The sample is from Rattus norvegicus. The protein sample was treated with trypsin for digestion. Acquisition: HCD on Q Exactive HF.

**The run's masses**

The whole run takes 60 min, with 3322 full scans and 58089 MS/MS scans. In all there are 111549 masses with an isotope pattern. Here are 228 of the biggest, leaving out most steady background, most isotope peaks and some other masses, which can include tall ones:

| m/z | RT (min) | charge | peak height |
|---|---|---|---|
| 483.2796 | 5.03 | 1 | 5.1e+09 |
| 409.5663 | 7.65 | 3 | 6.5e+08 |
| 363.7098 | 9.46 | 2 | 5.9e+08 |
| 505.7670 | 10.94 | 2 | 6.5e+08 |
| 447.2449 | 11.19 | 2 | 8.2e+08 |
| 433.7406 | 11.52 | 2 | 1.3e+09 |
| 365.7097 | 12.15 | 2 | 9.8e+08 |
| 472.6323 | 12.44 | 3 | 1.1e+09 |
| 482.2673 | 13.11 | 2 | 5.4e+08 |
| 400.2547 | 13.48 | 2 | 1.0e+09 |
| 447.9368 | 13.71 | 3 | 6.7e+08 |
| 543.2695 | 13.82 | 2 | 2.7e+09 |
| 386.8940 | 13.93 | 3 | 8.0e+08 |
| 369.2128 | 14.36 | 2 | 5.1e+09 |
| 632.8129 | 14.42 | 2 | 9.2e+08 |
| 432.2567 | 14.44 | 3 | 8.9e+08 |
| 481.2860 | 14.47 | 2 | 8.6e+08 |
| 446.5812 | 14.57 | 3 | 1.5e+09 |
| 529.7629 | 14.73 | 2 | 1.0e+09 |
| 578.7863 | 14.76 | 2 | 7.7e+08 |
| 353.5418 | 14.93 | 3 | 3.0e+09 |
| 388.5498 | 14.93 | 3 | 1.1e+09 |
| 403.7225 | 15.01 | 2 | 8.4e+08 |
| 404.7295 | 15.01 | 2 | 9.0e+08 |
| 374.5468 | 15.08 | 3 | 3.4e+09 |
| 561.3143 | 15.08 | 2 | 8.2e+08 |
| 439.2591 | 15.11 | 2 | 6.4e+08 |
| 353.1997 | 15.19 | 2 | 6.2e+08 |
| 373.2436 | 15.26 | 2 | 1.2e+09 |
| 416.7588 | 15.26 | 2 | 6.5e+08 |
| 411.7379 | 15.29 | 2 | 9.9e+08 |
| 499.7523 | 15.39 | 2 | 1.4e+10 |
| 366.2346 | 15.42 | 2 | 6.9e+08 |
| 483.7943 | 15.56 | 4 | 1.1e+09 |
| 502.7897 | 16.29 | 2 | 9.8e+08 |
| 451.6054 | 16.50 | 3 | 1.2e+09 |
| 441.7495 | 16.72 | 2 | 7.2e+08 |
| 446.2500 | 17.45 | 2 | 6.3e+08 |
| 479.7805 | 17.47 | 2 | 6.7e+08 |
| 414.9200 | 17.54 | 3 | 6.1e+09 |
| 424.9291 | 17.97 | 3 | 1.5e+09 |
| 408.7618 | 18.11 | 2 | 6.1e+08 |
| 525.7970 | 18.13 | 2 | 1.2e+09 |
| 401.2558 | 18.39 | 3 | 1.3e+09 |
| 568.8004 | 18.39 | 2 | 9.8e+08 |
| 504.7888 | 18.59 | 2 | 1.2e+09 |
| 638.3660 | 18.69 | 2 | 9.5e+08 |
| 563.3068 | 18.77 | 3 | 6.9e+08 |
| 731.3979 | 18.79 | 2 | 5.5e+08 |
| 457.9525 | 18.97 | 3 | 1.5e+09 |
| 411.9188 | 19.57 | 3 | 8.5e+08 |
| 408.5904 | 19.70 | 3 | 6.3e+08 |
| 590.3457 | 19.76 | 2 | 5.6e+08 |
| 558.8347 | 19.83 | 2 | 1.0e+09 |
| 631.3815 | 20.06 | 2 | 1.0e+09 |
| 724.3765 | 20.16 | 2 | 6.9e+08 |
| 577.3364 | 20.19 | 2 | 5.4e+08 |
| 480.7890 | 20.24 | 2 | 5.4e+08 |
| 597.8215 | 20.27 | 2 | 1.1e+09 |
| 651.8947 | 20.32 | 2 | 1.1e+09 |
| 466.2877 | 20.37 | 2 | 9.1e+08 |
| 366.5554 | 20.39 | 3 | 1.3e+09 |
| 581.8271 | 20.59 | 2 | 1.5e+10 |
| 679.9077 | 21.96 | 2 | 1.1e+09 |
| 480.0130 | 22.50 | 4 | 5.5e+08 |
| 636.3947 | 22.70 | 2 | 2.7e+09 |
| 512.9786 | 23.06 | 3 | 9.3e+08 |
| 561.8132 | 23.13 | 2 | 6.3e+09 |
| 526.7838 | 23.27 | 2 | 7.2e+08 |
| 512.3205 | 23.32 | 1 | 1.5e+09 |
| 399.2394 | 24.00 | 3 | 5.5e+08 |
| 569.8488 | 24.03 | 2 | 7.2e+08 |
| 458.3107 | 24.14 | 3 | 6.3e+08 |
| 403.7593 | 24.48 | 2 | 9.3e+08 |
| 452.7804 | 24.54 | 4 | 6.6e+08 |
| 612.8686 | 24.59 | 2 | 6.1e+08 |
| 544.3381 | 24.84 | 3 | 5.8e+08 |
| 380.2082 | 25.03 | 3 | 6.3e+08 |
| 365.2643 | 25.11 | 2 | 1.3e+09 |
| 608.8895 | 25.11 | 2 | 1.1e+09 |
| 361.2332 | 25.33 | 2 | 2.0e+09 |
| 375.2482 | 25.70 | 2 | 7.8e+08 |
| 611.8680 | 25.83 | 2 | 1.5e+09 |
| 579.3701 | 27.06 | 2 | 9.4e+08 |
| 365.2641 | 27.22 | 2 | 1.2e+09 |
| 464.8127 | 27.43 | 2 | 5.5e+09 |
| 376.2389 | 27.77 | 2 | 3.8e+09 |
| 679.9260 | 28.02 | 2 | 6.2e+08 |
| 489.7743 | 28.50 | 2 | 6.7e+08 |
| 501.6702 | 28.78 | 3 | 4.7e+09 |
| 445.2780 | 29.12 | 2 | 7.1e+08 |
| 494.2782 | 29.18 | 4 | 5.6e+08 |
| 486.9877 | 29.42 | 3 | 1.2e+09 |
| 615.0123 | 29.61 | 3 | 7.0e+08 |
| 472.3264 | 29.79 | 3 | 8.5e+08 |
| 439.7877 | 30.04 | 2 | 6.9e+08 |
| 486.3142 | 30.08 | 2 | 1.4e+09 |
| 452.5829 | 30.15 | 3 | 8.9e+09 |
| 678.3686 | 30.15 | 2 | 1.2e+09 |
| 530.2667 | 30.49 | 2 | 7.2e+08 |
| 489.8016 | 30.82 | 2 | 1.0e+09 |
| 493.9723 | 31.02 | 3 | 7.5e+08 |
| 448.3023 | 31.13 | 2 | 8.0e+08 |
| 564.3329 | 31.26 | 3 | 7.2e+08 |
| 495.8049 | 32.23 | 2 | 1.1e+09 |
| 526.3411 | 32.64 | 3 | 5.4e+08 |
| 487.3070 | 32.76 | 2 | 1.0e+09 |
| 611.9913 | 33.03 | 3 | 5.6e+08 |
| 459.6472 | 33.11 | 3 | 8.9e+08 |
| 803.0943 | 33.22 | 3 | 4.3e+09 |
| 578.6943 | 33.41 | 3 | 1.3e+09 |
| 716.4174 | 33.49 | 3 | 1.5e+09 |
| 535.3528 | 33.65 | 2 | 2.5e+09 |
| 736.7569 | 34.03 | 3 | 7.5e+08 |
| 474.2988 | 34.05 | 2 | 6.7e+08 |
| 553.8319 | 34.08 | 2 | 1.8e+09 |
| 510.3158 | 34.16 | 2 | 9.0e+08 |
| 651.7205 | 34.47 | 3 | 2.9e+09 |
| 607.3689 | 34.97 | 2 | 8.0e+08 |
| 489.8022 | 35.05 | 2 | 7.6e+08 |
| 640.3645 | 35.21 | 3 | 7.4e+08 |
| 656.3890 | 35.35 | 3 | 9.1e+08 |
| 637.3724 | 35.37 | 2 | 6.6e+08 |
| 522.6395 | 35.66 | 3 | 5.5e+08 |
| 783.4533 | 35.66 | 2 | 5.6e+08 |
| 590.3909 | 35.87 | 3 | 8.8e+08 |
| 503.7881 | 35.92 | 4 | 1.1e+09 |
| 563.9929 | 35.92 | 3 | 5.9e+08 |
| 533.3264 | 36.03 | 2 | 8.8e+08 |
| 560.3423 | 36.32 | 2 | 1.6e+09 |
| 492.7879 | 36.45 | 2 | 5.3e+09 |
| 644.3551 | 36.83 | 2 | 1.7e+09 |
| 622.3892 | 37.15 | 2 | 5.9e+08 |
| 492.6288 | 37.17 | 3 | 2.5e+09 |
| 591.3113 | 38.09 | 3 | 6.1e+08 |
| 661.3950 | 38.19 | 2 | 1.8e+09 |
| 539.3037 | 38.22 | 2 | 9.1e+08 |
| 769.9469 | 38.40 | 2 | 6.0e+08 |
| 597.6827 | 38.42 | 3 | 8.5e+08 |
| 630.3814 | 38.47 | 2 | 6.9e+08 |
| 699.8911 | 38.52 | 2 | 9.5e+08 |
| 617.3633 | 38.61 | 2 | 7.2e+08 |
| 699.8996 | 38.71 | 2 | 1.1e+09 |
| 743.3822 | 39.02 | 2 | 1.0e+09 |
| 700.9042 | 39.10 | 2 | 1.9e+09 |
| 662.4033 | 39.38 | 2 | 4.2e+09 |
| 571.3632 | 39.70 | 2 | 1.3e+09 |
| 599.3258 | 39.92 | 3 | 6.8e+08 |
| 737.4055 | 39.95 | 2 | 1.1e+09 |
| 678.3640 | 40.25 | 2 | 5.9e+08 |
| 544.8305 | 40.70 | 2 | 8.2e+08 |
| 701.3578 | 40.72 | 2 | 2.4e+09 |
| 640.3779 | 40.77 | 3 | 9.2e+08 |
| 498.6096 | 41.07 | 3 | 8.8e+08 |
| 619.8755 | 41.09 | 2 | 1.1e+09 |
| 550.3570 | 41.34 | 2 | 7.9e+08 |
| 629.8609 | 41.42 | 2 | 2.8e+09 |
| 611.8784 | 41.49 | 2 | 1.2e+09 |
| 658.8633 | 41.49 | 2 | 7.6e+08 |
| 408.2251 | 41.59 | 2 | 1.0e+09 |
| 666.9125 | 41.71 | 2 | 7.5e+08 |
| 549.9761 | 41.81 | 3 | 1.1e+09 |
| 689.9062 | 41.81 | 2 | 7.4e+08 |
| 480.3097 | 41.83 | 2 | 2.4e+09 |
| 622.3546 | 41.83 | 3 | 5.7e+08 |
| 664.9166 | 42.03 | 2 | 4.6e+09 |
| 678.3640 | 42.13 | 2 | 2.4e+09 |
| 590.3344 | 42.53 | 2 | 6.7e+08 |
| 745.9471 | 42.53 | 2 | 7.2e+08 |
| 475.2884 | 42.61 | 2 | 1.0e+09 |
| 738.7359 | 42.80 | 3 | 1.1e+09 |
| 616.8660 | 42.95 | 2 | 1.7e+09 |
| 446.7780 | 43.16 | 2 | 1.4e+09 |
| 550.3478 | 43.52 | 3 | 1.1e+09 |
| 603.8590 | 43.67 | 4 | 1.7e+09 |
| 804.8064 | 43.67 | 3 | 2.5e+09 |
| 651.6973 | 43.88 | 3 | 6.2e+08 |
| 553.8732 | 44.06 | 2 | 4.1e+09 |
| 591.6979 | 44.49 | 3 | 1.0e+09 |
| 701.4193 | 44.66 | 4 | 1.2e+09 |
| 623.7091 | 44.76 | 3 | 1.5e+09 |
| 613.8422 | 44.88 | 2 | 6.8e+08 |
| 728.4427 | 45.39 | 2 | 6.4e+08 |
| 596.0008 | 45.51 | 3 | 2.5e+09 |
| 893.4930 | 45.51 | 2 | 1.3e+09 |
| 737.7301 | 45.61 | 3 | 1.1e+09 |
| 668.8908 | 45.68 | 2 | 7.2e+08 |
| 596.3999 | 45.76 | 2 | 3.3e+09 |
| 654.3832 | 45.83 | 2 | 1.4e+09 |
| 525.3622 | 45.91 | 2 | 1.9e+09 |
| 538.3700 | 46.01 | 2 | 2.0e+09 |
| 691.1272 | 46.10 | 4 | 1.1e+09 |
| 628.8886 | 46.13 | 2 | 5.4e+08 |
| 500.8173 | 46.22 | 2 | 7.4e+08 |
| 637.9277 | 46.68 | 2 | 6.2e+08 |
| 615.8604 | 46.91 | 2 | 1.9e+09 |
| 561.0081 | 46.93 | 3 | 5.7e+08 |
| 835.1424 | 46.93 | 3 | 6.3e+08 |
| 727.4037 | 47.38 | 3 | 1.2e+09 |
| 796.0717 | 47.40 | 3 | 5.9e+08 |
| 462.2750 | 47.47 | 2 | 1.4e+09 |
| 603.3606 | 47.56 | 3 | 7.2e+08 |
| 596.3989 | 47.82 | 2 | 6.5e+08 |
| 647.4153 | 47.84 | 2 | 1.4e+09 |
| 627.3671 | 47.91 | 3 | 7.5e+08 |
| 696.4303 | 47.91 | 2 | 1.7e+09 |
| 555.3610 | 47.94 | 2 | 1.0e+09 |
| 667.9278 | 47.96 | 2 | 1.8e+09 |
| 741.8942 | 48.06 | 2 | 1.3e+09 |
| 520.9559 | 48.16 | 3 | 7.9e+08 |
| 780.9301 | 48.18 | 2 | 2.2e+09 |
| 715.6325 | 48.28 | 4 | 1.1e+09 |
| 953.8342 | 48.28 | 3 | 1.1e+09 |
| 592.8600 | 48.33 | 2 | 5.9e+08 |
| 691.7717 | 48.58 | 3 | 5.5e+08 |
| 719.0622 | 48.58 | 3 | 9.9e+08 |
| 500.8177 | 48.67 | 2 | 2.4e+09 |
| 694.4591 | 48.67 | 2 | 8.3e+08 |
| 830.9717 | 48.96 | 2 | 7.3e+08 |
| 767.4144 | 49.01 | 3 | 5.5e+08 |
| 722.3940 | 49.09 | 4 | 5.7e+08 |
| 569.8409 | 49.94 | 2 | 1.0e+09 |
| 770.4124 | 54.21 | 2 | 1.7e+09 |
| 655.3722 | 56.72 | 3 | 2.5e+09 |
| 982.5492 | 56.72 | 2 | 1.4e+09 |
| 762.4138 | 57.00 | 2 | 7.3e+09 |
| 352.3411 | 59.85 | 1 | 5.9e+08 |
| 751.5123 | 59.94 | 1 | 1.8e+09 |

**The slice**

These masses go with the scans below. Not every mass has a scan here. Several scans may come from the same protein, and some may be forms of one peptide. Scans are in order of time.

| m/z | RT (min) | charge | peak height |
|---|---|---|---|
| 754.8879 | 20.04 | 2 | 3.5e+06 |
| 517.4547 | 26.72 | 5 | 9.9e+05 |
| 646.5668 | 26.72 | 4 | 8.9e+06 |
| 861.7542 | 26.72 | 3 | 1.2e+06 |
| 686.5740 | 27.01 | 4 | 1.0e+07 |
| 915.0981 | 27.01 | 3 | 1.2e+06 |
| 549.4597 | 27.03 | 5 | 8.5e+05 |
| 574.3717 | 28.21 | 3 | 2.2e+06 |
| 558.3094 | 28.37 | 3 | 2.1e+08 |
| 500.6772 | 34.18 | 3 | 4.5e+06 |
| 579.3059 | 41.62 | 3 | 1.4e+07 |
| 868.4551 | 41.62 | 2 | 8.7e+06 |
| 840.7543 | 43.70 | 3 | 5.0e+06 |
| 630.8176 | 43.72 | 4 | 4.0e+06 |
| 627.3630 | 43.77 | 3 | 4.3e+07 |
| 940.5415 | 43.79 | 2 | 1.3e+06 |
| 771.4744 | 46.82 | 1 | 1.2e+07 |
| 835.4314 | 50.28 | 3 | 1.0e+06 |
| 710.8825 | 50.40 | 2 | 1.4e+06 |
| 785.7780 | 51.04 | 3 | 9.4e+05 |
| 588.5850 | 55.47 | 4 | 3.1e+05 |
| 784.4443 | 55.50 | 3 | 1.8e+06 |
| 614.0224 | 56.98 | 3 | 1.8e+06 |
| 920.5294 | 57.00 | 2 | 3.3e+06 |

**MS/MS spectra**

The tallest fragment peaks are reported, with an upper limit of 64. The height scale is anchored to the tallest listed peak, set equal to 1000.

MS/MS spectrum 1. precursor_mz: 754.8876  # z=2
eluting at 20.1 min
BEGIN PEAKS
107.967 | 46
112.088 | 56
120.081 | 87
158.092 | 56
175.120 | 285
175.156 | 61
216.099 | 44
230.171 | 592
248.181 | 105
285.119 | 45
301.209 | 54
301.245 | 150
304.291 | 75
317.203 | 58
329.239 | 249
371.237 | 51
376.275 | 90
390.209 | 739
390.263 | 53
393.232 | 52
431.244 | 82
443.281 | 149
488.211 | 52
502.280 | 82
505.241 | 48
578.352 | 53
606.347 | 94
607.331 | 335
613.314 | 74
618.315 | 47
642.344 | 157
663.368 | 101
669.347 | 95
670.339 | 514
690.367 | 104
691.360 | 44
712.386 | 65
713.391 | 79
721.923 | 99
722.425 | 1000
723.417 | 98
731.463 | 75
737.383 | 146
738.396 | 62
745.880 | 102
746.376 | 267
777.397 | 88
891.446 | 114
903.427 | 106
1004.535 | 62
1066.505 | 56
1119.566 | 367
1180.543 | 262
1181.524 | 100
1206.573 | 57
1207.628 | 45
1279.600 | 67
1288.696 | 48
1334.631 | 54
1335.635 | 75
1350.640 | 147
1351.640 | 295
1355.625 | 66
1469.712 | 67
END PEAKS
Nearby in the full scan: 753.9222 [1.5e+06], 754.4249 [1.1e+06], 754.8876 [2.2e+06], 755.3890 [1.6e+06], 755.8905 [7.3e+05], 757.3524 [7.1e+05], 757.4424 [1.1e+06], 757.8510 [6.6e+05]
Sequence: (tmt)-VNYGNNIDSQR (firm)
Annotation: immonium R-NH3 at 112.088, y1-NH3 at 158.092, y1 at 175.120, cleaved tag at 230.171, a1 at 301.245, b1 at 329.239, y3 at 390.209, b2 at 443.281, y4-NH3 at 488.211, y4 at 505.241, a3 at 578.352, b3 at 606.347, y5 at 618.315, b4 at 663.368, precursor-H2O^2 at 745.880, precursor-NH3^2 at 746.376, b5 at 777.397, b6 at 891.446, y8 at 903.427, b7 at 1004.535, y9 at 1066.505, b8 at 1119.566, y10 at 1180.543, b9 at 1206.573, b10 at 1334.631, b10 isotope at 1335.635

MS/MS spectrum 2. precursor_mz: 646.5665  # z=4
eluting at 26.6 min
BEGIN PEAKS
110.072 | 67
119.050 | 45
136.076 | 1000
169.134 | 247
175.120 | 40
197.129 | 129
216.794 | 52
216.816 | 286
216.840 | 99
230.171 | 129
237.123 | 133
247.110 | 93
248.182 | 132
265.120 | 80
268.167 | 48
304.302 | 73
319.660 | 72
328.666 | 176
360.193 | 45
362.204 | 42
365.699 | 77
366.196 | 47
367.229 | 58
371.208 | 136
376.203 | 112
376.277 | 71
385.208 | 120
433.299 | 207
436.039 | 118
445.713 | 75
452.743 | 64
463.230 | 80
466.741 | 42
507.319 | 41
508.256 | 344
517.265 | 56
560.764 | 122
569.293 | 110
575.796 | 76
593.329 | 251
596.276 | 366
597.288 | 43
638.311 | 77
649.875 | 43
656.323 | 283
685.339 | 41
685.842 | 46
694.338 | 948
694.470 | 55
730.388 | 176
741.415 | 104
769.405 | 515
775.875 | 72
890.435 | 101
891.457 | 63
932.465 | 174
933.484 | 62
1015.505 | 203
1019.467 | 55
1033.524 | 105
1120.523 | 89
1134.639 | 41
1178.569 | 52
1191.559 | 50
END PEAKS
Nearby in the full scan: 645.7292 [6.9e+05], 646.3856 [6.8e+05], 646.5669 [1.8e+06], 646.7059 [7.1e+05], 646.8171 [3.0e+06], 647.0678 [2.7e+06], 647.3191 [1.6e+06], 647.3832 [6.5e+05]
Sequence: (tmt)-HSDSLYTYPVATEC(cam)HC(cam)GK(tmt) (firm)
Annotation: immonium H at 110.072, immonium Y at 136.076, int PV-CO at 169.134, int PV at 197.129, cleaved tag at 230.171, int YT-CO at 237.123, int YT-H2O at 247.110, int YT at 265.120, int PVA at 268.167, b4-H2O^2 at 319.660, b4^2 at 328.666, int YPV at 360.193, y4^2 at 365.699, b1 at 367.229, b5-H2O^2 at 376.203, y1 at 376.277, b5^2 at 385.208, y2 at 433.299, y5^2 at 445.713, y10^3 at 463.230, b6^2 at 466.741, b7-H2O^2 at 508.256, b7^2 at 517.265, y7^2 at 560.764, b3 at 569.293, y3 at 593.329, y8^2 at 596.276, b4-H2O at 638.311, b4 at 656.323, y10-H2O^2 at 685.339, y10-H2O^2 isotope at 685.842, y10^2 at 694.338, y4 at 730.388, a5 at 741.415, b5 at 769.405, y11^2 at 775.875, y5 at 890.435, b6 at 932.465, b7-H2O at 1015.505, y6 at 1019.467, b7 at 1033.524, y7 at 1120.523, b8-H2O at 1178.569, y8 at 1191.559

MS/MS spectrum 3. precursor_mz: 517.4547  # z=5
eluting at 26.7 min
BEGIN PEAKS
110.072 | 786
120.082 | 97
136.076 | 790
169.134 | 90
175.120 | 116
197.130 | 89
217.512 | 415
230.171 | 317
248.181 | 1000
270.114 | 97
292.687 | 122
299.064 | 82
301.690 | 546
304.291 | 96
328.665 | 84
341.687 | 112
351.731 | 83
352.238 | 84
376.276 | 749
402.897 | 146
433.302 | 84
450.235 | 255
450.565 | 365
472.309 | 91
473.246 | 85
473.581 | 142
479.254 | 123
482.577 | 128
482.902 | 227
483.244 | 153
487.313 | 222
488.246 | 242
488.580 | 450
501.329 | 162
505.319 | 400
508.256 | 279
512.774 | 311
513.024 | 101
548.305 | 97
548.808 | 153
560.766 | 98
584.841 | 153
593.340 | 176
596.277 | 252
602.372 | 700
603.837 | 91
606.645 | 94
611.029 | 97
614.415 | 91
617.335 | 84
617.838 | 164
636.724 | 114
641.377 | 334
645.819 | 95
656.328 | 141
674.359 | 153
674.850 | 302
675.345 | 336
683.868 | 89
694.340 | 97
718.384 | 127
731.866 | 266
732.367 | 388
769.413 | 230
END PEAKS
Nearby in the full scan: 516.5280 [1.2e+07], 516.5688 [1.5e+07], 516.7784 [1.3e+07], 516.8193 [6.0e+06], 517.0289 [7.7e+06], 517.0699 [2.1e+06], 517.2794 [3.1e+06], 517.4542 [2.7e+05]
Same neutral mass as scan 2, in a different charge state and at about the same time. Recurring here: that scan's b4^2, b5, y1, y2, y3, y7^2, y8^2 and y10^2.
Sequence: (tmt)-HSDSLYTYPVATEC(cam)HC(cam)GK(tmt) (good)
Annotation: immonium H at 110.072, immonium Y at 136.076, cleaved tag at 230.171, b4^2 at 328.665, y1 at 376.276, y2 at 433.302, b7-H2O^2 at 508.256, y7^2 at 560.766, y3 at 593.340, y8^2 at 596.277, y9^2 at 645.819, b4 at 656.328, y10^2 at 694.340, b11^2 at 732.367, b5 at 769.413

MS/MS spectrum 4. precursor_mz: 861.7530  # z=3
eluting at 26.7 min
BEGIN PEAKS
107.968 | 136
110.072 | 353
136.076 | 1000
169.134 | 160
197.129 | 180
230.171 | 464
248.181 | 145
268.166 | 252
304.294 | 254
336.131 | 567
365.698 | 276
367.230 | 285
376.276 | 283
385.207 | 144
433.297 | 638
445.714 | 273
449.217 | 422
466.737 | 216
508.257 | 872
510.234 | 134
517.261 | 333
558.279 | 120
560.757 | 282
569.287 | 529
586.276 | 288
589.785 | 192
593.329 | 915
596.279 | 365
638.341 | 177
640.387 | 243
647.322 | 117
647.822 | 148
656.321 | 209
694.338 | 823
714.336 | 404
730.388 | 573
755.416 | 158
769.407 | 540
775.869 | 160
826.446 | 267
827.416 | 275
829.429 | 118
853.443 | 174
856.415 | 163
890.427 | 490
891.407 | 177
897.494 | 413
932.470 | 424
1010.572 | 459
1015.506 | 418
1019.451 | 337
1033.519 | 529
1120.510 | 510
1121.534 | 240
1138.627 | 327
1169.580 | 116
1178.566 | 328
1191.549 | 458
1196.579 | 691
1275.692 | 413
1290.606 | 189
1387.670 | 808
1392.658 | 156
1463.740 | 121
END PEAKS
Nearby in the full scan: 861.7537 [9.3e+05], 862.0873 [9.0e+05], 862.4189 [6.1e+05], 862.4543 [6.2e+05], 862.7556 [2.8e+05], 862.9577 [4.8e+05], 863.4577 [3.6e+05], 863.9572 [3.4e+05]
Same neutral mass as scan 3, at another charge and at about the same time. The peaks in common include scan 3's b4, b5, y1, y2, y3, y7^2, y8^2 and y10^2.
Sequence: (tmt)-HSDSLYTYPVATEC(cam)HC(cam)GK(tmt) (firm)
Annotation: immonium H at 110.072, immonium Y at 136.076, int PV-CO at 169.134, int PV at 197.129, cleaved tag at 230.171, int PVA at 268.166, y4^2 at 365.698, b1 at 367.230, y1 at 376.276, b5^2 at 385.207, y2 at 433.297, y5^2 at 445.714, b6^2 at 466.737, b7-H2O^2 at 508.257, y6^2 at 510.234, b7^2 at 517.261, y7^2 at 560.757, b3 at 569.287, b8-H2O^2 at 589.785, y3 at 593.329, y8^2 at 596.279, b9^2 at 647.322, b9^2 isotope at 647.822, b4 at 656.321, y10^2 at 694.338, y4 at 730.388, b5 at 769.407, y11^2 at 775.869, y5 at 890.427, b6 at 932.470, b7-H2O at 1015.506, b7 at 1033.519, y7 at 1120.510, b8-H2O at 1178.566, y8 at 1191.549, b8 at 1196.579, y9 at 1290.606, y10 at 1387.670, b11 at 1463.740

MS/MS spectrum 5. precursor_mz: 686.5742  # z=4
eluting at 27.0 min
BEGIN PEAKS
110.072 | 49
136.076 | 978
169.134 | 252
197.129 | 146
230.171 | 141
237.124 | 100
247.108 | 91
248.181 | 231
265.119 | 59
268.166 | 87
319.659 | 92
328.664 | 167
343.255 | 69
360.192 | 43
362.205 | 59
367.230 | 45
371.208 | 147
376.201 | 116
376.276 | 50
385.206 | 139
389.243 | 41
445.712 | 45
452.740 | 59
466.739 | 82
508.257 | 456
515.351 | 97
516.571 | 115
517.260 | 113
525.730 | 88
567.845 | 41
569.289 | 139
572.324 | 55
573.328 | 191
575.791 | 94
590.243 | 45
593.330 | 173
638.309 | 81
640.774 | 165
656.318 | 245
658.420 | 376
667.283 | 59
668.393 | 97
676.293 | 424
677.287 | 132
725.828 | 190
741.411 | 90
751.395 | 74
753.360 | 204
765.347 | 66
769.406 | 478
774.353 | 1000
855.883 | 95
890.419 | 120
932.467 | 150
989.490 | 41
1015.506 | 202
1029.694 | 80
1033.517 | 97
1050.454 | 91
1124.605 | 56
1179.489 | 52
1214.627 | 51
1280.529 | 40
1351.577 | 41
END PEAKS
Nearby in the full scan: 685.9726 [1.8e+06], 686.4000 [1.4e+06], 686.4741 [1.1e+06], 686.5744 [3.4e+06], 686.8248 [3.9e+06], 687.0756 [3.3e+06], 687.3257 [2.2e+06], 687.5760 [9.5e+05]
Compared with scan 4, the neutral mass is about 160.03 Da heavier. The peaks in common include that scan's b3, b4, b5, b5^2, b6, b6^2, b7 and b7^2. Moved by the same mass, divided by the ion's charge: scan 4's y2 to 593.330 (y3 here), y3 to 753.360 (y4 here), y4 to 890.419 (y5 here), y4^2 to 445.712 (y5^2 here), y5 to 1050.454 (y6 here).
Sequence: (tmt)-HSDSLYTYPVATEC(cam)HC(cam)GK(tmt)C(cam) (firm)
Annotation: immonium H at 110.072, immonium Y at 136.076, int PV-CO at 169.134, int PV at 197.129, cleaved tag at 230.171, int YT-CO at 237.124, int YT-H2O at 247.108, int YT at 265.119, int PVA at 268.166, b4-H2O^2 at 319.659, b4^2 at 328.664, int YPV at 360.192, b1 at 367.230, b5-H2O^2 at 376.201, b5^2 at 385.206, y5^2 at 445.712, b6^2 at 466.739, b7-H2O^2 at 508.257, y11^3 at 516.571, b7^2 at 517.260, y6^2 at 525.730, b3 at 569.289, y3 at 593.330, b4-H2O at 638.309, y8^2 at 640.774, b4 at 656.318, y9-H2O^2 at 667.283, y9^2 at 676.293, y10^2 at 725.828, a5 at 741.411, b5-H2O at 751.395, y4 at 753.360, y11-H2O^2 at 765.347, b5 at 769.406, y11^2 at 774.353, y12^2 at 855.883, y5 at 890.419, b6 at 932.467, b7-H2O at 1015.506, b7 at 1033.517, y6 at 1050.454, y7 at 1179.489, y8 at 1280.529, y9 at 1351.577

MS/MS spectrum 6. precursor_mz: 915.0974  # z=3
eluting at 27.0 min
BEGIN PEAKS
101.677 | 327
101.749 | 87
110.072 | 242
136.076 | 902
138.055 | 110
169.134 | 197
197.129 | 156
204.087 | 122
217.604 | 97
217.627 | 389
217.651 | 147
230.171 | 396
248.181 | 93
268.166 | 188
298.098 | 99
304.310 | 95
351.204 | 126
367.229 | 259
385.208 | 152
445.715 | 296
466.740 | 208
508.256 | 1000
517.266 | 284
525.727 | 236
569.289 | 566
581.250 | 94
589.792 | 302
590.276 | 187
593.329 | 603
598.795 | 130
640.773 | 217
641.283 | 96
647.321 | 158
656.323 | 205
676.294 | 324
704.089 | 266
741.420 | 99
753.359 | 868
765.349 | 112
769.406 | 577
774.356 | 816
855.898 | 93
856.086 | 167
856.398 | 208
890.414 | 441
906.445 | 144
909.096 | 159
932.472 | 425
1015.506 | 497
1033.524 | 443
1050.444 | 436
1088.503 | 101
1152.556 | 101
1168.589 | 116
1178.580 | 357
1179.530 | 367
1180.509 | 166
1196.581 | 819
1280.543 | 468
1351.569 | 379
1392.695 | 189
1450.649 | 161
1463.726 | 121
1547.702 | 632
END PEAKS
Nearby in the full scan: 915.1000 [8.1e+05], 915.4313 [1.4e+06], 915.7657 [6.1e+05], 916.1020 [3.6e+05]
The same neutral mass as scan 5, in a different charge state and at about the same time. Shared peaks include scan 5's y6, y6^2, y8, y8^2, y9, y9^2, y11^2 and y12^2.
Sequence: (tmt)-HSDSLYTYPVATEC(cam)HC(cam)GK(tmt)C(cam) (firm)
Annotation: immonium H at 110.072, immonium Y at 136.076, int PV-CO at 169.134, int PV at 197.129, cleaved tag at 230.171, int PVA at 268.166, int C(cam)H at 298.098, b1 at 367.229, b5^2 at 385.208, y5^2 at 445.715, b6^2 at 466.740, b7-H2O^2 at 508.256, b7^2 at 517.266, y6^2 at 525.727, b3 at 569.289, y7-H2O^2 at 581.250, b8-H2O^2 at 589.792, y3 at 593.329, b8^2 at 598.795, y8^2 at 640.773, b9^2 at 647.321, b4 at 656.323, y9^2 at 676.294, y4 at 753.359, y11-H2O^2 at 765.349, b5 at 769.406, y11^2 at 774.356, y12^2 at 855.898, y5 at 890.414, precursor-H2O^3 at 909.096, b6 at 932.472, b7-H2O at 1015.506, b7 at 1033.524, y6 at 1050.444, a8 at 1168.589, b8-H2O at 1178.580, y18-NH3^2 at 1180.509, b8 at 1196.581, y8 at 1280.543, y9 at 1351.569, b10 at 1392.695, y10 at 1450.649, b11 at 1463.726, y11 at 1547.702

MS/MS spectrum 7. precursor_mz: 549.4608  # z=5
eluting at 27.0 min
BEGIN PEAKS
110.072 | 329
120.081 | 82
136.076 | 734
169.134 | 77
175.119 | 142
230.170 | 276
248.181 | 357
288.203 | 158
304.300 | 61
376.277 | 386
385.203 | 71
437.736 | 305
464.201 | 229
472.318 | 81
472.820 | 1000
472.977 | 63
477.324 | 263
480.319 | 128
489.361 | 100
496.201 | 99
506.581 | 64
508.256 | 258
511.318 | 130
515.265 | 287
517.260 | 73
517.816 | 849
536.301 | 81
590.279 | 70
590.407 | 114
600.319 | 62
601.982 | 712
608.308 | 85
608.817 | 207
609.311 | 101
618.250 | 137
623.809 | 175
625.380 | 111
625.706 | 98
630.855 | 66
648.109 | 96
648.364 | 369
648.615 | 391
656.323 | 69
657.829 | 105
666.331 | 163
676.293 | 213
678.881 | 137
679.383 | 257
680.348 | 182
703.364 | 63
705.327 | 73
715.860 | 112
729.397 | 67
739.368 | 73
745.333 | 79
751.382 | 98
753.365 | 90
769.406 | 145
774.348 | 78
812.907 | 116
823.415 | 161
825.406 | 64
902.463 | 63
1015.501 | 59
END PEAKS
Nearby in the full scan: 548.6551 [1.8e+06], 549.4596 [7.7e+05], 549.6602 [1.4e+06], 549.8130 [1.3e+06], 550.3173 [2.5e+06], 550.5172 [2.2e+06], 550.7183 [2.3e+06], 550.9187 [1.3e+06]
Sequence: (tmt)-HSDSLYTYPVATEC(cam)HC(cam)GK(tmt)C(cam) (speculative)
Annotation: immonium H at 110.072, immonium Y at 136.076, cleaved tag at 230.170, b5^2 at 385.203, b7-H2O^2 at 508.256, b7^2 at 517.260, y2 at 536.301, b4 at 656.323, y9^2 at 676.293, b5-H2O at 751.382, y4 at 753.365, b5 at 769.406, y11^2 at 774.348, b7-H2O at 1015.501

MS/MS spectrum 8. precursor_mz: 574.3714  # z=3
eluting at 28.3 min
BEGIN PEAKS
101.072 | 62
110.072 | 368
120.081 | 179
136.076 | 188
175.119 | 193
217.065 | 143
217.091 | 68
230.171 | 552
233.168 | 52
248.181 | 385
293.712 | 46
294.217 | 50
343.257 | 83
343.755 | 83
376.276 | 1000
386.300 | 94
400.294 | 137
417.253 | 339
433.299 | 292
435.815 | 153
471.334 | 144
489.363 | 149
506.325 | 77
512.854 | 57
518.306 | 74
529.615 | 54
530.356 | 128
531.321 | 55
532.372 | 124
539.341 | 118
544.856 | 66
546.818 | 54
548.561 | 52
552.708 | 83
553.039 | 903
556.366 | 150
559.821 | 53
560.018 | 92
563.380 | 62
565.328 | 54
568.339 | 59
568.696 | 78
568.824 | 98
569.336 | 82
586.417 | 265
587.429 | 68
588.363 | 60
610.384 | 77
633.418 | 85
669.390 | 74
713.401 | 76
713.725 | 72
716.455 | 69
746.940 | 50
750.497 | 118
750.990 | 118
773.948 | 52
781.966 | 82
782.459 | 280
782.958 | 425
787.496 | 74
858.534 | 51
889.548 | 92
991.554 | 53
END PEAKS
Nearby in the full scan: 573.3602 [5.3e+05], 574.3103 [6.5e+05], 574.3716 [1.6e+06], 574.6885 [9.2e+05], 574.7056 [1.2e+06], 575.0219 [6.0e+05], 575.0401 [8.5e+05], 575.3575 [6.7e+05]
Sequence: (tmt)-K(tmt)VIAAM(ox)TVGK(tmt) (good) / (tmt)-K(tmt)VIASMTVGK(tmt) (speculative)
Annotation under the best match: cleaved tag at 230.171, b1^2 at 294.217, b2^2 at 343.755, y1 at 376.276, b3^2 at 400.294, y2 at 433.299, b4^2 at 435.815, b5^2 at 471.334, y8^2 at 518.306, y3 at 532.372, b6^2 at 544.856, precursor-CH4SO^3 at 553.039, precursor-NH3^3 at 568.696, b1 at 587.429, y4 at 633.418, y5-CH4SO at 716.455, y6-CH4SO at 787.496, y7-CH4SO at 858.534

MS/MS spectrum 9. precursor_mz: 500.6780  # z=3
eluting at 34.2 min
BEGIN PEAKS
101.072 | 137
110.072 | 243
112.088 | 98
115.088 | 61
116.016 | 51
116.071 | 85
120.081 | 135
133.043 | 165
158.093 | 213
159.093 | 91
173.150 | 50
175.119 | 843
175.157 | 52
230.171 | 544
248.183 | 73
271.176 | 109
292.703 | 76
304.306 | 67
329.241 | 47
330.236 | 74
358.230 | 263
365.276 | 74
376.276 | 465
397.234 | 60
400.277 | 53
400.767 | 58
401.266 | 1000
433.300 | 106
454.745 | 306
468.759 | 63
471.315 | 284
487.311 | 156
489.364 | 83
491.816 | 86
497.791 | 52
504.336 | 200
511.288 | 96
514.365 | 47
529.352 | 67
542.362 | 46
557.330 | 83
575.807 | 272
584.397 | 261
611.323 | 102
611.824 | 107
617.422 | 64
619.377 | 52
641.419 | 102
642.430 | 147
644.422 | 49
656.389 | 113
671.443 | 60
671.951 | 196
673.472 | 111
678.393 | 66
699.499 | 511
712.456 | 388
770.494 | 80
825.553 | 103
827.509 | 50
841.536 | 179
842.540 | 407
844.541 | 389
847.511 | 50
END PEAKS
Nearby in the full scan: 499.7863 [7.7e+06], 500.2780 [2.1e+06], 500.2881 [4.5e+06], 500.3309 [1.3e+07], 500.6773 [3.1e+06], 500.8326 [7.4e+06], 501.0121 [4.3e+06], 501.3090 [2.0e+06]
Sequence: (tmt)-VK(tmt)DPLIK(tmt) (good)
Annotation: cleaved tag at 230.171, b1 at 329.241, y1 at 376.276, b3^2 at 401.266, y2 at 489.364, y4 at 699.499

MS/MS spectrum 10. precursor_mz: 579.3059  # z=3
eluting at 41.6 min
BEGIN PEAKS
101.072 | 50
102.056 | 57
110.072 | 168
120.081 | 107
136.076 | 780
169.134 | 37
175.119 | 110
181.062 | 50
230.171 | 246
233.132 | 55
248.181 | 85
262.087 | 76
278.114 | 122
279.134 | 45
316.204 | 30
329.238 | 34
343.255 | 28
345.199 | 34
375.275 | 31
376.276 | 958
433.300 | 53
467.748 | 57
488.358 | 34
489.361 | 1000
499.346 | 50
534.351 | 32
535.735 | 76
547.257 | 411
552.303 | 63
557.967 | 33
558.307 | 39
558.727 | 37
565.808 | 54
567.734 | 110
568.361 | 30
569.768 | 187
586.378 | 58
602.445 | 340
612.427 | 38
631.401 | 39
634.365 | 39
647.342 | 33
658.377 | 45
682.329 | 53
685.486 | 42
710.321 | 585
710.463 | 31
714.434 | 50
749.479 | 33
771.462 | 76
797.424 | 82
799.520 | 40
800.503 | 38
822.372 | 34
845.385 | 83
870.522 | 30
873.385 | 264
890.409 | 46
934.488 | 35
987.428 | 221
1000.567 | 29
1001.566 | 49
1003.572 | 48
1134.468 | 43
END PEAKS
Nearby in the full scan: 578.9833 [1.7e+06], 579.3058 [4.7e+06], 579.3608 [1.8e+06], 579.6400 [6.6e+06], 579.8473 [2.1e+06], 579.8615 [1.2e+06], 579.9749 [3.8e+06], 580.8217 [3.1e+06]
Sequence: (tmt)-DSDYYNM(ox)LLK(tmt) (firm)
Annotation: immonium Y at 136.076, cleaved tag at 230.171, int NM(ox) at 262.087, int YN at 278.114, b1 at 345.199, y1 at 376.276, y2 at 489.361, b3 at 547.257, y3 at 602.445, a4 at 682.329, y4-CH4SO at 685.486, b4 at 710.321, y4 at 749.479, y5-CH4SO at 799.520, a5 at 845.385, b5 at 873.385, b6 at 987.428, b7 at 1134.468

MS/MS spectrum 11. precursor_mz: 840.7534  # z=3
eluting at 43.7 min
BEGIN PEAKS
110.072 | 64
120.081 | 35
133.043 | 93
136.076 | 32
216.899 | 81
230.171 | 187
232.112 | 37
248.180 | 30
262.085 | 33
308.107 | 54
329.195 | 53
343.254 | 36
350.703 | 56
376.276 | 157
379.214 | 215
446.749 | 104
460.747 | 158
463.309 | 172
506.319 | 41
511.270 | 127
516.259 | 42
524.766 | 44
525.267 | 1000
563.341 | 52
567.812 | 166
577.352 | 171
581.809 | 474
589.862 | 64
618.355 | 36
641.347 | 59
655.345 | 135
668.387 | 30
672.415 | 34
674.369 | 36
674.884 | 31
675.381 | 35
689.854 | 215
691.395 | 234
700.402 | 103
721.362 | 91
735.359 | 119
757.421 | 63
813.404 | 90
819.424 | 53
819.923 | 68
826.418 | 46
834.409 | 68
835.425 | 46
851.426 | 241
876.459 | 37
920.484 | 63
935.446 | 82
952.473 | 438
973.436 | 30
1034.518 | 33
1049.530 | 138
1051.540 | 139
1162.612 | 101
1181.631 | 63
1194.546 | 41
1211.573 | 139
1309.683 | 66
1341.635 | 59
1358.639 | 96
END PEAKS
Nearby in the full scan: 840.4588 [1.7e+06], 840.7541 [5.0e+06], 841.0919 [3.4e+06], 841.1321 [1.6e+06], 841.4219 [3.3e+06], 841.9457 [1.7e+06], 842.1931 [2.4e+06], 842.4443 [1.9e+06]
Sequence: (tmt)-LYGHGYEIFC(cam)VTC(cam)NNSK(tmt) (firm)
Annotation: immonium H at 110.072, immonium F at 120.081, immonium C(cam) at 133.043, immonium Y at 136.076, cleaved tag at 230.171, int TC(cam) at 262.085, int FC(cam) at 308.107, b1 at 343.254, b4^2 at 350.703, y1 at 376.276, b5^2 at 379.214, b6^2 at 460.747, y2 at 463.309, b2 at 506.319, b7-H2O^2 at 516.259, b7^2 at 525.267, b3 at 563.341, y3 at 577.352, b8^2 at 581.809, b9^2 at 655.345, y4-NH3 at 674.369, y4 at 691.395, b4 at 700.402, b10^2 at 735.359, b5 at 757.421, b12-H2O^2 at 826.418, b12^2 at 835.425, y5 at 851.426, b6 at 920.484, y6-NH3 at 935.446, y6 at 952.473, y7-NH3 at 1034.518, b7 at 1049.530, y7 at 1051.540, b8 at 1162.612, y8-NH3 at 1194.546, y8 at 1211.573, b9 at 1309.683, y9 at 1358.639

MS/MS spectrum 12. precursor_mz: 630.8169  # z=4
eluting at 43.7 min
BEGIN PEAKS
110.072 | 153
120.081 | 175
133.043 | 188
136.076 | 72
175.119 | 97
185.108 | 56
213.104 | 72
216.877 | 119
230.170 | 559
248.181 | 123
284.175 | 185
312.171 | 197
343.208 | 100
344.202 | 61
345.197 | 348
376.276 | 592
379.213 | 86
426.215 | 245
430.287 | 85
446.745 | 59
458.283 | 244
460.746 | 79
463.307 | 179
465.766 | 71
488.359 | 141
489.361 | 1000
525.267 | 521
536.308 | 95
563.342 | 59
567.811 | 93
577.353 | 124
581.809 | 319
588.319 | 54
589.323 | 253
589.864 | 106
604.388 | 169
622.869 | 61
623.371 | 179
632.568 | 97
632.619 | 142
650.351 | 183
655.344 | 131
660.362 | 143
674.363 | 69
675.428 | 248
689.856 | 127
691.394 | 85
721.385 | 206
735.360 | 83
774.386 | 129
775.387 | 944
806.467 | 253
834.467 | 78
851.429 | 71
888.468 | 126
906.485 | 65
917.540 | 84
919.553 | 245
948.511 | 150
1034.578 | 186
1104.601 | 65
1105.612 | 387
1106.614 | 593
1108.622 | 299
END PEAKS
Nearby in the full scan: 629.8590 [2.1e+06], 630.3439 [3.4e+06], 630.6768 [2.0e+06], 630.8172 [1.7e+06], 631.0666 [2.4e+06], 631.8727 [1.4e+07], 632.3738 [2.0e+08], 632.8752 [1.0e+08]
The same neutral mass as scan 11, in a different charge state and at about the same time. Shared peaks include scan 11's b8^2, b9^2, b10^2, y1, y2, y3, y4 and y5.
Sequence: (tmt)-LYGHGYEIFC(cam)VTC(cam)NNSK(tmt) (firm)
Annotation: immonium H at 110.072, immonium F at 120.081, immonium C(cam) at 133.043, immonium Y at 136.076, cleaved tag at 230.170, y1 at 376.276, b5^2 at 379.213, y5^2 at 426.215, b6^2 at 460.746, y2 at 463.307, b7^2 at 525.267, b3 at 563.342, y3 at 577.353, b8^2 at 581.809, b9^2 at 655.344, y4-NH3 at 674.363, y4 at 691.394, b10^2 at 735.360, y5 at 851.429

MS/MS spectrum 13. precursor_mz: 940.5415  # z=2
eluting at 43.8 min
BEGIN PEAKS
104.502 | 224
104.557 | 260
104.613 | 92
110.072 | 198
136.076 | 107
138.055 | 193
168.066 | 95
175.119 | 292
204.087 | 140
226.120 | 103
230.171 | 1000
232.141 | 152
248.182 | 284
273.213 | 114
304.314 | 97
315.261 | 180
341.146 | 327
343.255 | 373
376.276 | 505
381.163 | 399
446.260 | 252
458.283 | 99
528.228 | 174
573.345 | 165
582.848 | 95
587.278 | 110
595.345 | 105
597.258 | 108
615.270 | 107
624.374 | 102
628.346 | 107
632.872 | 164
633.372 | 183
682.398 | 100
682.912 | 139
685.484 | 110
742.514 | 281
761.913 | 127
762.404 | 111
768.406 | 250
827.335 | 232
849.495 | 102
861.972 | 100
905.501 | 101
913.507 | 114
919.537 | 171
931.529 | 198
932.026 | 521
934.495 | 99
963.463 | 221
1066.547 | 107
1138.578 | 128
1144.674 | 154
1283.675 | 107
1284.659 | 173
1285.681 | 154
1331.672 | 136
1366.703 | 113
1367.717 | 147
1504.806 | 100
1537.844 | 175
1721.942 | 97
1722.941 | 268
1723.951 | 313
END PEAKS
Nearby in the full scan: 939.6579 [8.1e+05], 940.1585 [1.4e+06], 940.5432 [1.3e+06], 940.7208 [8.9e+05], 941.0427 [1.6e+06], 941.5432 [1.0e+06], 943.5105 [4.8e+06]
Sequence: (tmt)-ITEYLC(cam)EPLRK(tmt) (firm)
Annotation: immonium Y at 136.076, cleaved tag at 230.171, a1 at 315.261, b1 at 343.255, y1 at 376.276, b3 at 573.345, y4 at 742.514, b5 at 849.495, precursor-H2O^2 at 931.529, precursor-NH3^2 at 932.026, b7 at 1138.578, y7 at 1144.674, b10 at 1504.806

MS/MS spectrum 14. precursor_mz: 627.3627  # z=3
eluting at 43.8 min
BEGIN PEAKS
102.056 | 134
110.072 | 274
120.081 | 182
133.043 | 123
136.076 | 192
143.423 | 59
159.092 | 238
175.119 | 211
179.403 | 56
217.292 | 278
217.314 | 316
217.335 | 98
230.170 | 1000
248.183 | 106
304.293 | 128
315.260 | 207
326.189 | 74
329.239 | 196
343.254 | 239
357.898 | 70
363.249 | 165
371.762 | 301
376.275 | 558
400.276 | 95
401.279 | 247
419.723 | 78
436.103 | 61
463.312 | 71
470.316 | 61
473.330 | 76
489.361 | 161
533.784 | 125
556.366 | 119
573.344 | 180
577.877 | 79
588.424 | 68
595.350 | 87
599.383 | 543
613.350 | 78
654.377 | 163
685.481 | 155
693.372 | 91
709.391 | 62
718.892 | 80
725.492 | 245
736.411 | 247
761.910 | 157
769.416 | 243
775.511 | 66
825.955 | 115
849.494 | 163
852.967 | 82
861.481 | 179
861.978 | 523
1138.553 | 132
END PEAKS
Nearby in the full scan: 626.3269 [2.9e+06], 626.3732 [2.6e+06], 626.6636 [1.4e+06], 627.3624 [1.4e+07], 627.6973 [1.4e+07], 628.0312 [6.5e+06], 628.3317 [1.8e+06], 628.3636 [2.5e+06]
Same neutral mass as scan 13, in a different charge state and at about the same time. Recurring here: that scan's b1, b3, b5, b7 and y1.
Sequence: (tmt)-ITEYLC(cam)EPLRK(tmt) (firm)
Annotation: immonium E at 102.056, immonium C(cam) at 133.043, immonium Y at 136.076, cleaved tag at 230.170, a1 at 315.260, b1 at 343.254, y4-NH3^2 at 363.249, y4^2 at 371.762, y1 at 376.275, b3 at 573.344, y8^2 at 654.377, y9^2 at 718.892, y4-NH3 at 725.492, b4 at 736.411, y10^2 at 769.416, b5 at 849.494, b7 at 1138.553

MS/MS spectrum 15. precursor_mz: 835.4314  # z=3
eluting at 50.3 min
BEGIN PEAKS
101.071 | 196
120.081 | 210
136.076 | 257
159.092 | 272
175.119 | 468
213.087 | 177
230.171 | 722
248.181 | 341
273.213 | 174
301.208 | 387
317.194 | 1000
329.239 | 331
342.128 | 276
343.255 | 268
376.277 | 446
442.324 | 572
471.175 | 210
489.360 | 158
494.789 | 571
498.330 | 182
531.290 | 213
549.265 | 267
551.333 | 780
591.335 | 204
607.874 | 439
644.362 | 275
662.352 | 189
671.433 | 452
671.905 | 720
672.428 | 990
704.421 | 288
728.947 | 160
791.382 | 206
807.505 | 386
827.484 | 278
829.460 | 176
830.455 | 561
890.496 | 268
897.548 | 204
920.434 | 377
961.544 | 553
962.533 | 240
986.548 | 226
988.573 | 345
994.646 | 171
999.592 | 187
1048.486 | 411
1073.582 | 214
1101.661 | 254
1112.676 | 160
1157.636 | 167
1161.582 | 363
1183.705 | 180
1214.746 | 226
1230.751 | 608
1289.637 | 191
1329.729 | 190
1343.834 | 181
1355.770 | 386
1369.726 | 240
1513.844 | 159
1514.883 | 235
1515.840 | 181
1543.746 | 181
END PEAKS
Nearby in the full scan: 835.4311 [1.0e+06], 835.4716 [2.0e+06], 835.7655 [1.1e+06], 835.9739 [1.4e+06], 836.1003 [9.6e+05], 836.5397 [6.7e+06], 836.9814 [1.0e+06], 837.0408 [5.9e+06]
Sequence: (tmt)-TM(ox)ILWAPDEESGVWLEQVR (firm)
Annotation: immonium Q at 101.071, immonium W at 159.092, y1 at 175.119, cleaved tag at 230.171, y4 at 531.290, b3 at 591.335, y5 at 644.362, b4 at 704.421, y6 at 830.455, b5 at 890.496, b6 at 961.544, y8 at 986.548, y9 at 1073.582, y13 at 1543.746

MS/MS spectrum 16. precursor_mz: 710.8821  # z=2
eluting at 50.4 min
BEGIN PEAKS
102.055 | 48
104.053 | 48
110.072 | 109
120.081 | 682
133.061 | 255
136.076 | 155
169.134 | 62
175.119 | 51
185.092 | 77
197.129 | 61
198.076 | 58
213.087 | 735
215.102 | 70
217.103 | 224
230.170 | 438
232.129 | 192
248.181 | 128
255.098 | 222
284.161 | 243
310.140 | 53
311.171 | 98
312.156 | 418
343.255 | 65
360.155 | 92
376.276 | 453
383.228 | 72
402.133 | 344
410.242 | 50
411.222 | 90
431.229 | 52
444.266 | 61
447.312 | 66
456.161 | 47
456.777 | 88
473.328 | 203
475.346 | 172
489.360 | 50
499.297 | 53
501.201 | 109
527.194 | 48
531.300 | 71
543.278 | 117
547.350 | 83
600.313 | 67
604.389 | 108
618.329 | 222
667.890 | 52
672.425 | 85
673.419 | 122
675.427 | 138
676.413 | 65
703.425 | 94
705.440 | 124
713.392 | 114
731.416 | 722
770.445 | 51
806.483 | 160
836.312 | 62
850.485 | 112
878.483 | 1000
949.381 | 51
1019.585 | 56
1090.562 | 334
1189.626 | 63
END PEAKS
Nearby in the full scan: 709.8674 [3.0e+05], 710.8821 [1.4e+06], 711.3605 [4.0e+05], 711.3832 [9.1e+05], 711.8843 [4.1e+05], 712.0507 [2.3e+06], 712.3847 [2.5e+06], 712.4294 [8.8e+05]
Sequence: (tmt)-DVSSLFPDVVN (firm)
Annotation: immonium F at 120.081, y1 at 133.061, y2-NH3 at 215.102, cleaved tag at 230.170, y2 at 232.129, int PDV at 312.156, int FPD at 360.155, int PDVV at 411.222, b2 at 444.266, b3 at 531.300, y5 at 543.278, b4 at 618.329, b5 at 731.416, a6 at 850.485, b6 at 878.483, b8 at 1090.562, b9 at 1189.626

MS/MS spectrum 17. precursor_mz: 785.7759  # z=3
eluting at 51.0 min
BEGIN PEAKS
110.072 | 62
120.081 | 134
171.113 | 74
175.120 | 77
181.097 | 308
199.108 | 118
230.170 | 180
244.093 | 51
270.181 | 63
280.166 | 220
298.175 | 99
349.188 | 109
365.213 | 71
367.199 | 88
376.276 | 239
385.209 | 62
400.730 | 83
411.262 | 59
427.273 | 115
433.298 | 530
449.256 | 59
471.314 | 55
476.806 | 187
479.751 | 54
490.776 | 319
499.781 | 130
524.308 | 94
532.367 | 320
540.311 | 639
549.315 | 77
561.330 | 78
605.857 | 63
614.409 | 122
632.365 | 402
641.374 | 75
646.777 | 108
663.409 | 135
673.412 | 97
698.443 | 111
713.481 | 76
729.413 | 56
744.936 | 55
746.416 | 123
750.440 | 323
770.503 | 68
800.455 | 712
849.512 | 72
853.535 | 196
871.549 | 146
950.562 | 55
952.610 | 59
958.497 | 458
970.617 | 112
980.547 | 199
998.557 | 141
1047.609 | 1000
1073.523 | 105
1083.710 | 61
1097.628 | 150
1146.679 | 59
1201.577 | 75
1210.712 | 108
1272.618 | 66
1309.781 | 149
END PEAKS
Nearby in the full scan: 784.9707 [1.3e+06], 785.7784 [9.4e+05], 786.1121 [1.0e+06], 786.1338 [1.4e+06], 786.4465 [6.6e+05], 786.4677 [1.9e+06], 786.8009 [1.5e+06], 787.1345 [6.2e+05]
Sequence: (tmt)-IGTIVGTVLAQDPDSANSLVR (firm)
Annotation: y1 at 175.120, cleaved tag at 230.170, y9^2 at 479.751, b4 at 614.409, y6-H2O at 641.374, b5 at 713.481, y7 at 746.416, b6 at 770.503, b7-H2O at 853.535, b7 at 871.549, b8-H2O at 952.610, y9 at 958.497, b8 at 970.617, y10 at 1073.523, b9 at 1083.710, y11 at 1201.577, y12 at 1272.618

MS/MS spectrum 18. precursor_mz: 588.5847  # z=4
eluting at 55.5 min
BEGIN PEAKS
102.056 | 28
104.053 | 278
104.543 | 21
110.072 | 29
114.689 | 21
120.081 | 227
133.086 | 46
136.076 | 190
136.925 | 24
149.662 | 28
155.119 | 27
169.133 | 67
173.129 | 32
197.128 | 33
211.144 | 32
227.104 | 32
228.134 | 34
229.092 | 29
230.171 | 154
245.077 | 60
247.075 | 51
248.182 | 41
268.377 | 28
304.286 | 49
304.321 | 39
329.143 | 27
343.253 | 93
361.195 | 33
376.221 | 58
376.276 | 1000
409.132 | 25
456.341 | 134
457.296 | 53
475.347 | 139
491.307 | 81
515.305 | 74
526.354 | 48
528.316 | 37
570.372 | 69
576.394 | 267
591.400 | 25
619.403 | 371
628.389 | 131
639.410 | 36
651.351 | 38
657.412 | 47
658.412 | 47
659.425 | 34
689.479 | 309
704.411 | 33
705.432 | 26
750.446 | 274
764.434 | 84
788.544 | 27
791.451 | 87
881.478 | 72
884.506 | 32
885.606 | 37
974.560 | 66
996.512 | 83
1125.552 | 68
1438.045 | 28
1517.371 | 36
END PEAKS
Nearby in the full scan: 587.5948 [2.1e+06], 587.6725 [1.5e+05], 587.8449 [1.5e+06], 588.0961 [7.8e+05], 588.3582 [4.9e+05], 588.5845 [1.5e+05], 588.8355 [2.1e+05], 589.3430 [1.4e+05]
Sequence: (tmt)-ILYMMDEINNPVLTVK(tmt) (firm)
Annotation: immonium E at 102.056, immonium M at 104.053, immonium Y at 136.076, int PV-CO at 169.133, int PV at 197.128, int IN at 228.134, int NN at 229.092, cleaved tag at 230.171, int DE at 245.077, int MD at 247.075, b1 at 343.253, y1 at 376.276, b2 at 456.341, y2 at 475.347, y3 at 576.394, a3 at 591.400, b3 at 619.403, y4 at 689.479, b4 at 750.446, y5 at 788.544, b5 at 881.478, y6 at 885.606, b6 at 996.512, b7 at 1125.552
Apparently also in the isolation window: (tmt)-DAVIYPILVEFTR, charge 3, m/z 589.01; its peaks: b3 at 515.305, b4 at 628.389, y5 at 651.351, y6 at 764.434, b5 at 791.451

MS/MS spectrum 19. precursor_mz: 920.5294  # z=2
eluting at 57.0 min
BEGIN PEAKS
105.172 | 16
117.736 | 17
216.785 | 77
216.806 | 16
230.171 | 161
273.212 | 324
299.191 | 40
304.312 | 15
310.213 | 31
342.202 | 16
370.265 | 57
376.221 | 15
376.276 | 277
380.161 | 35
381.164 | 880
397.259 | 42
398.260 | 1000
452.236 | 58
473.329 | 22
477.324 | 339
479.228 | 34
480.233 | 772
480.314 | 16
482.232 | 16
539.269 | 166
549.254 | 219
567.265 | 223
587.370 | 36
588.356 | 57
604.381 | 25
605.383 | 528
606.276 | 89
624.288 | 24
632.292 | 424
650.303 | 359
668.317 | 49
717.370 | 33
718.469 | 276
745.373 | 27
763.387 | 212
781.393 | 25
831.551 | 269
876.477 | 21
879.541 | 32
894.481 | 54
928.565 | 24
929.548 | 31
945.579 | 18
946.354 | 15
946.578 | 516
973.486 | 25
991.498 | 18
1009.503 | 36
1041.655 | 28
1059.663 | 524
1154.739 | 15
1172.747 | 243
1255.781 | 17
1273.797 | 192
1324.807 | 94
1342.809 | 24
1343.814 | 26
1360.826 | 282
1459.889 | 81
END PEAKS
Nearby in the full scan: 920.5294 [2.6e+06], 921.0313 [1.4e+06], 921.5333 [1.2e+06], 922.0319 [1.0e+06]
Sequence: (tmt)-C(triox)VSTLLDLIQTK(tmt) (good)
Annotation: cleaved tag at 230.171, int LLD at 342.202, y1 at 376.276, b1 at 381.164, a2 at 452.236, y2 at 477.324, b2 at 480.233, a3 at 539.269, b3-H2O at 549.254, b3 at 567.265, y3-H2O at 587.370, y3-NH3 at 588.356, y3 at 605.383, b4-H2O at 650.303, b4 at 668.317, y4 at 718.469, b5-H2O at 763.387, b5 at 781.393, y5 at 831.551, b6-H2O at 876.477, b6 at 894.481, y6-H2O at 928.565, y6-NH3 at 929.548, y6 at 946.578, b7-H2O at 991.498, b7 at 1009.503, y7-H2O at 1041.655, y7 at 1059.663, y8-H2O at 1154.739, y8 at 1172.747, y9-H2O at 1255.781, y9 at 1273.797, y10-H2O at 1342.809, y10-H2O isotope at 1343.814, y10 at 1360.826, y11 at 1459.889

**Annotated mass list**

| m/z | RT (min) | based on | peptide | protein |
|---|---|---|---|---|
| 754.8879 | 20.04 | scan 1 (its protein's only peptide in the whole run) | (tmt)-VNYGNNIDSQR | Glb1l2 (rests on one peptide) |
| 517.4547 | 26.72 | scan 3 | (tmt)-HSDSLYTYPVATEC(cam)HC(cam)GK(tmt) | Fshb |
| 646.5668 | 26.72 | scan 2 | (tmt)-HSDSLYTYPVATEC(cam)HC(cam)GK(tmt) | Fshb |
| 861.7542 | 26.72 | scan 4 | (tmt)-HSDSLYTYPVATEC(cam)HC(cam)GK(tmt) | Fshb |
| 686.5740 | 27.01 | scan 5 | (tmt)-HSDSLYTYPVATEC(cam)HC(cam)GK(tmt)C(cam) | Fshb |
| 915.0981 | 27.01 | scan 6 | (tmt)-HSDSLYTYPVATEC(cam)HC(cam)GK(tmt)C(cam) | Fshb |
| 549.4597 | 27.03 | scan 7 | (tmt)-HSDSLYTYPVATEC(cam)HC(cam)GK(tmt)C(cam) (only a guess) | Fshb, if the peptide is right |
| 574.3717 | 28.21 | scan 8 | (tmt)-K(tmt)VIAAM(ox)TVGK(tmt) | Ap2b1 |
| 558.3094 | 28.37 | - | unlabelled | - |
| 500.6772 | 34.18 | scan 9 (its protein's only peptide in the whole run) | (tmt)-VK(tmt)DPLIK(tmt) | Gabra1 (rests on one peptide) |
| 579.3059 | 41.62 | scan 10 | (tmt)-DSDYYNM(ox)LLK(tmt) | Ap2b1 |
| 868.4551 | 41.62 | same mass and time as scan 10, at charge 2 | (tmt)-DSDYYNM(ox)LLK(tmt) | Ap2b1 |
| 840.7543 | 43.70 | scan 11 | (tmt)-LYGHGYEIFC(cam)VTC(cam)NNSK(tmt) | Elp2 |
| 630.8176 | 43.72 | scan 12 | (tmt)-LYGHGYEIFC(cam)VTC(cam)NNSK(tmt) | Elp2 |
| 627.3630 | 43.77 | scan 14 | (tmt)-ITEYLC(cam)EPLRK(tmt) | Ap2b1 (or a close relative) |
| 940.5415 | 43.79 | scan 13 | (tmt)-ITEYLC(cam)EPLRK(tmt) | Ap2b1 (or a close relative) |
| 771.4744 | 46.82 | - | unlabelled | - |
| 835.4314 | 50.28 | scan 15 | (tmt)-TM(ox)ILWAPDEESGVWLEQVR | Elp2 |
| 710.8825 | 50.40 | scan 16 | (tmt)-DVSSLFPDVVN | Ap2b1 |
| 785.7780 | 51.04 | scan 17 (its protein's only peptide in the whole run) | (tmt)-IGTIVGTVLAQDPDSANSLVR | Cdh18 (rests on one peptide) |
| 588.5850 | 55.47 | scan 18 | (tmt)-ILYMMDEINNPVLTVK(tmt) | Mt-co2 |
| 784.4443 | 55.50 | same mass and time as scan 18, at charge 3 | (tmt)-ILYMMDEINNPVLTVK(tmt) | Mt-co2 |
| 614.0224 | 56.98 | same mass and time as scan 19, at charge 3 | (tmt)-C(triox)VSTLLDLIQTK(tmt) | Ap2b1 (or a close relative) |
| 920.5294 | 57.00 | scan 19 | (tmt)-C(triox)VSTLLDLIQTK(tmt) | Ap2b1 (or a close relative) |

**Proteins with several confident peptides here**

- Scans 2, 3, 4, 5 and 6: 2 peptides of Follitropin subunit beta (Fshb, P18427). These scans cover residues 88-106 of its 130 residues. Scan 7 may belong here too.
- Scans 8, 10, 13, 14, 16 and 19: 5 peptides of AP-2 complex subunit beta (Ap2b1, P62944). These scans cover residues 36-56, 118-128, 273-282 and 391-402 of its 937 residues. 2 of the peptides could also come from a close relative.
- Scans 11, 12 and 15: 2 peptides of Elongator complex protein 2 (Elp2, Q496Z0). These scans cover residues 314-332 and 561-577 of its 821 residues.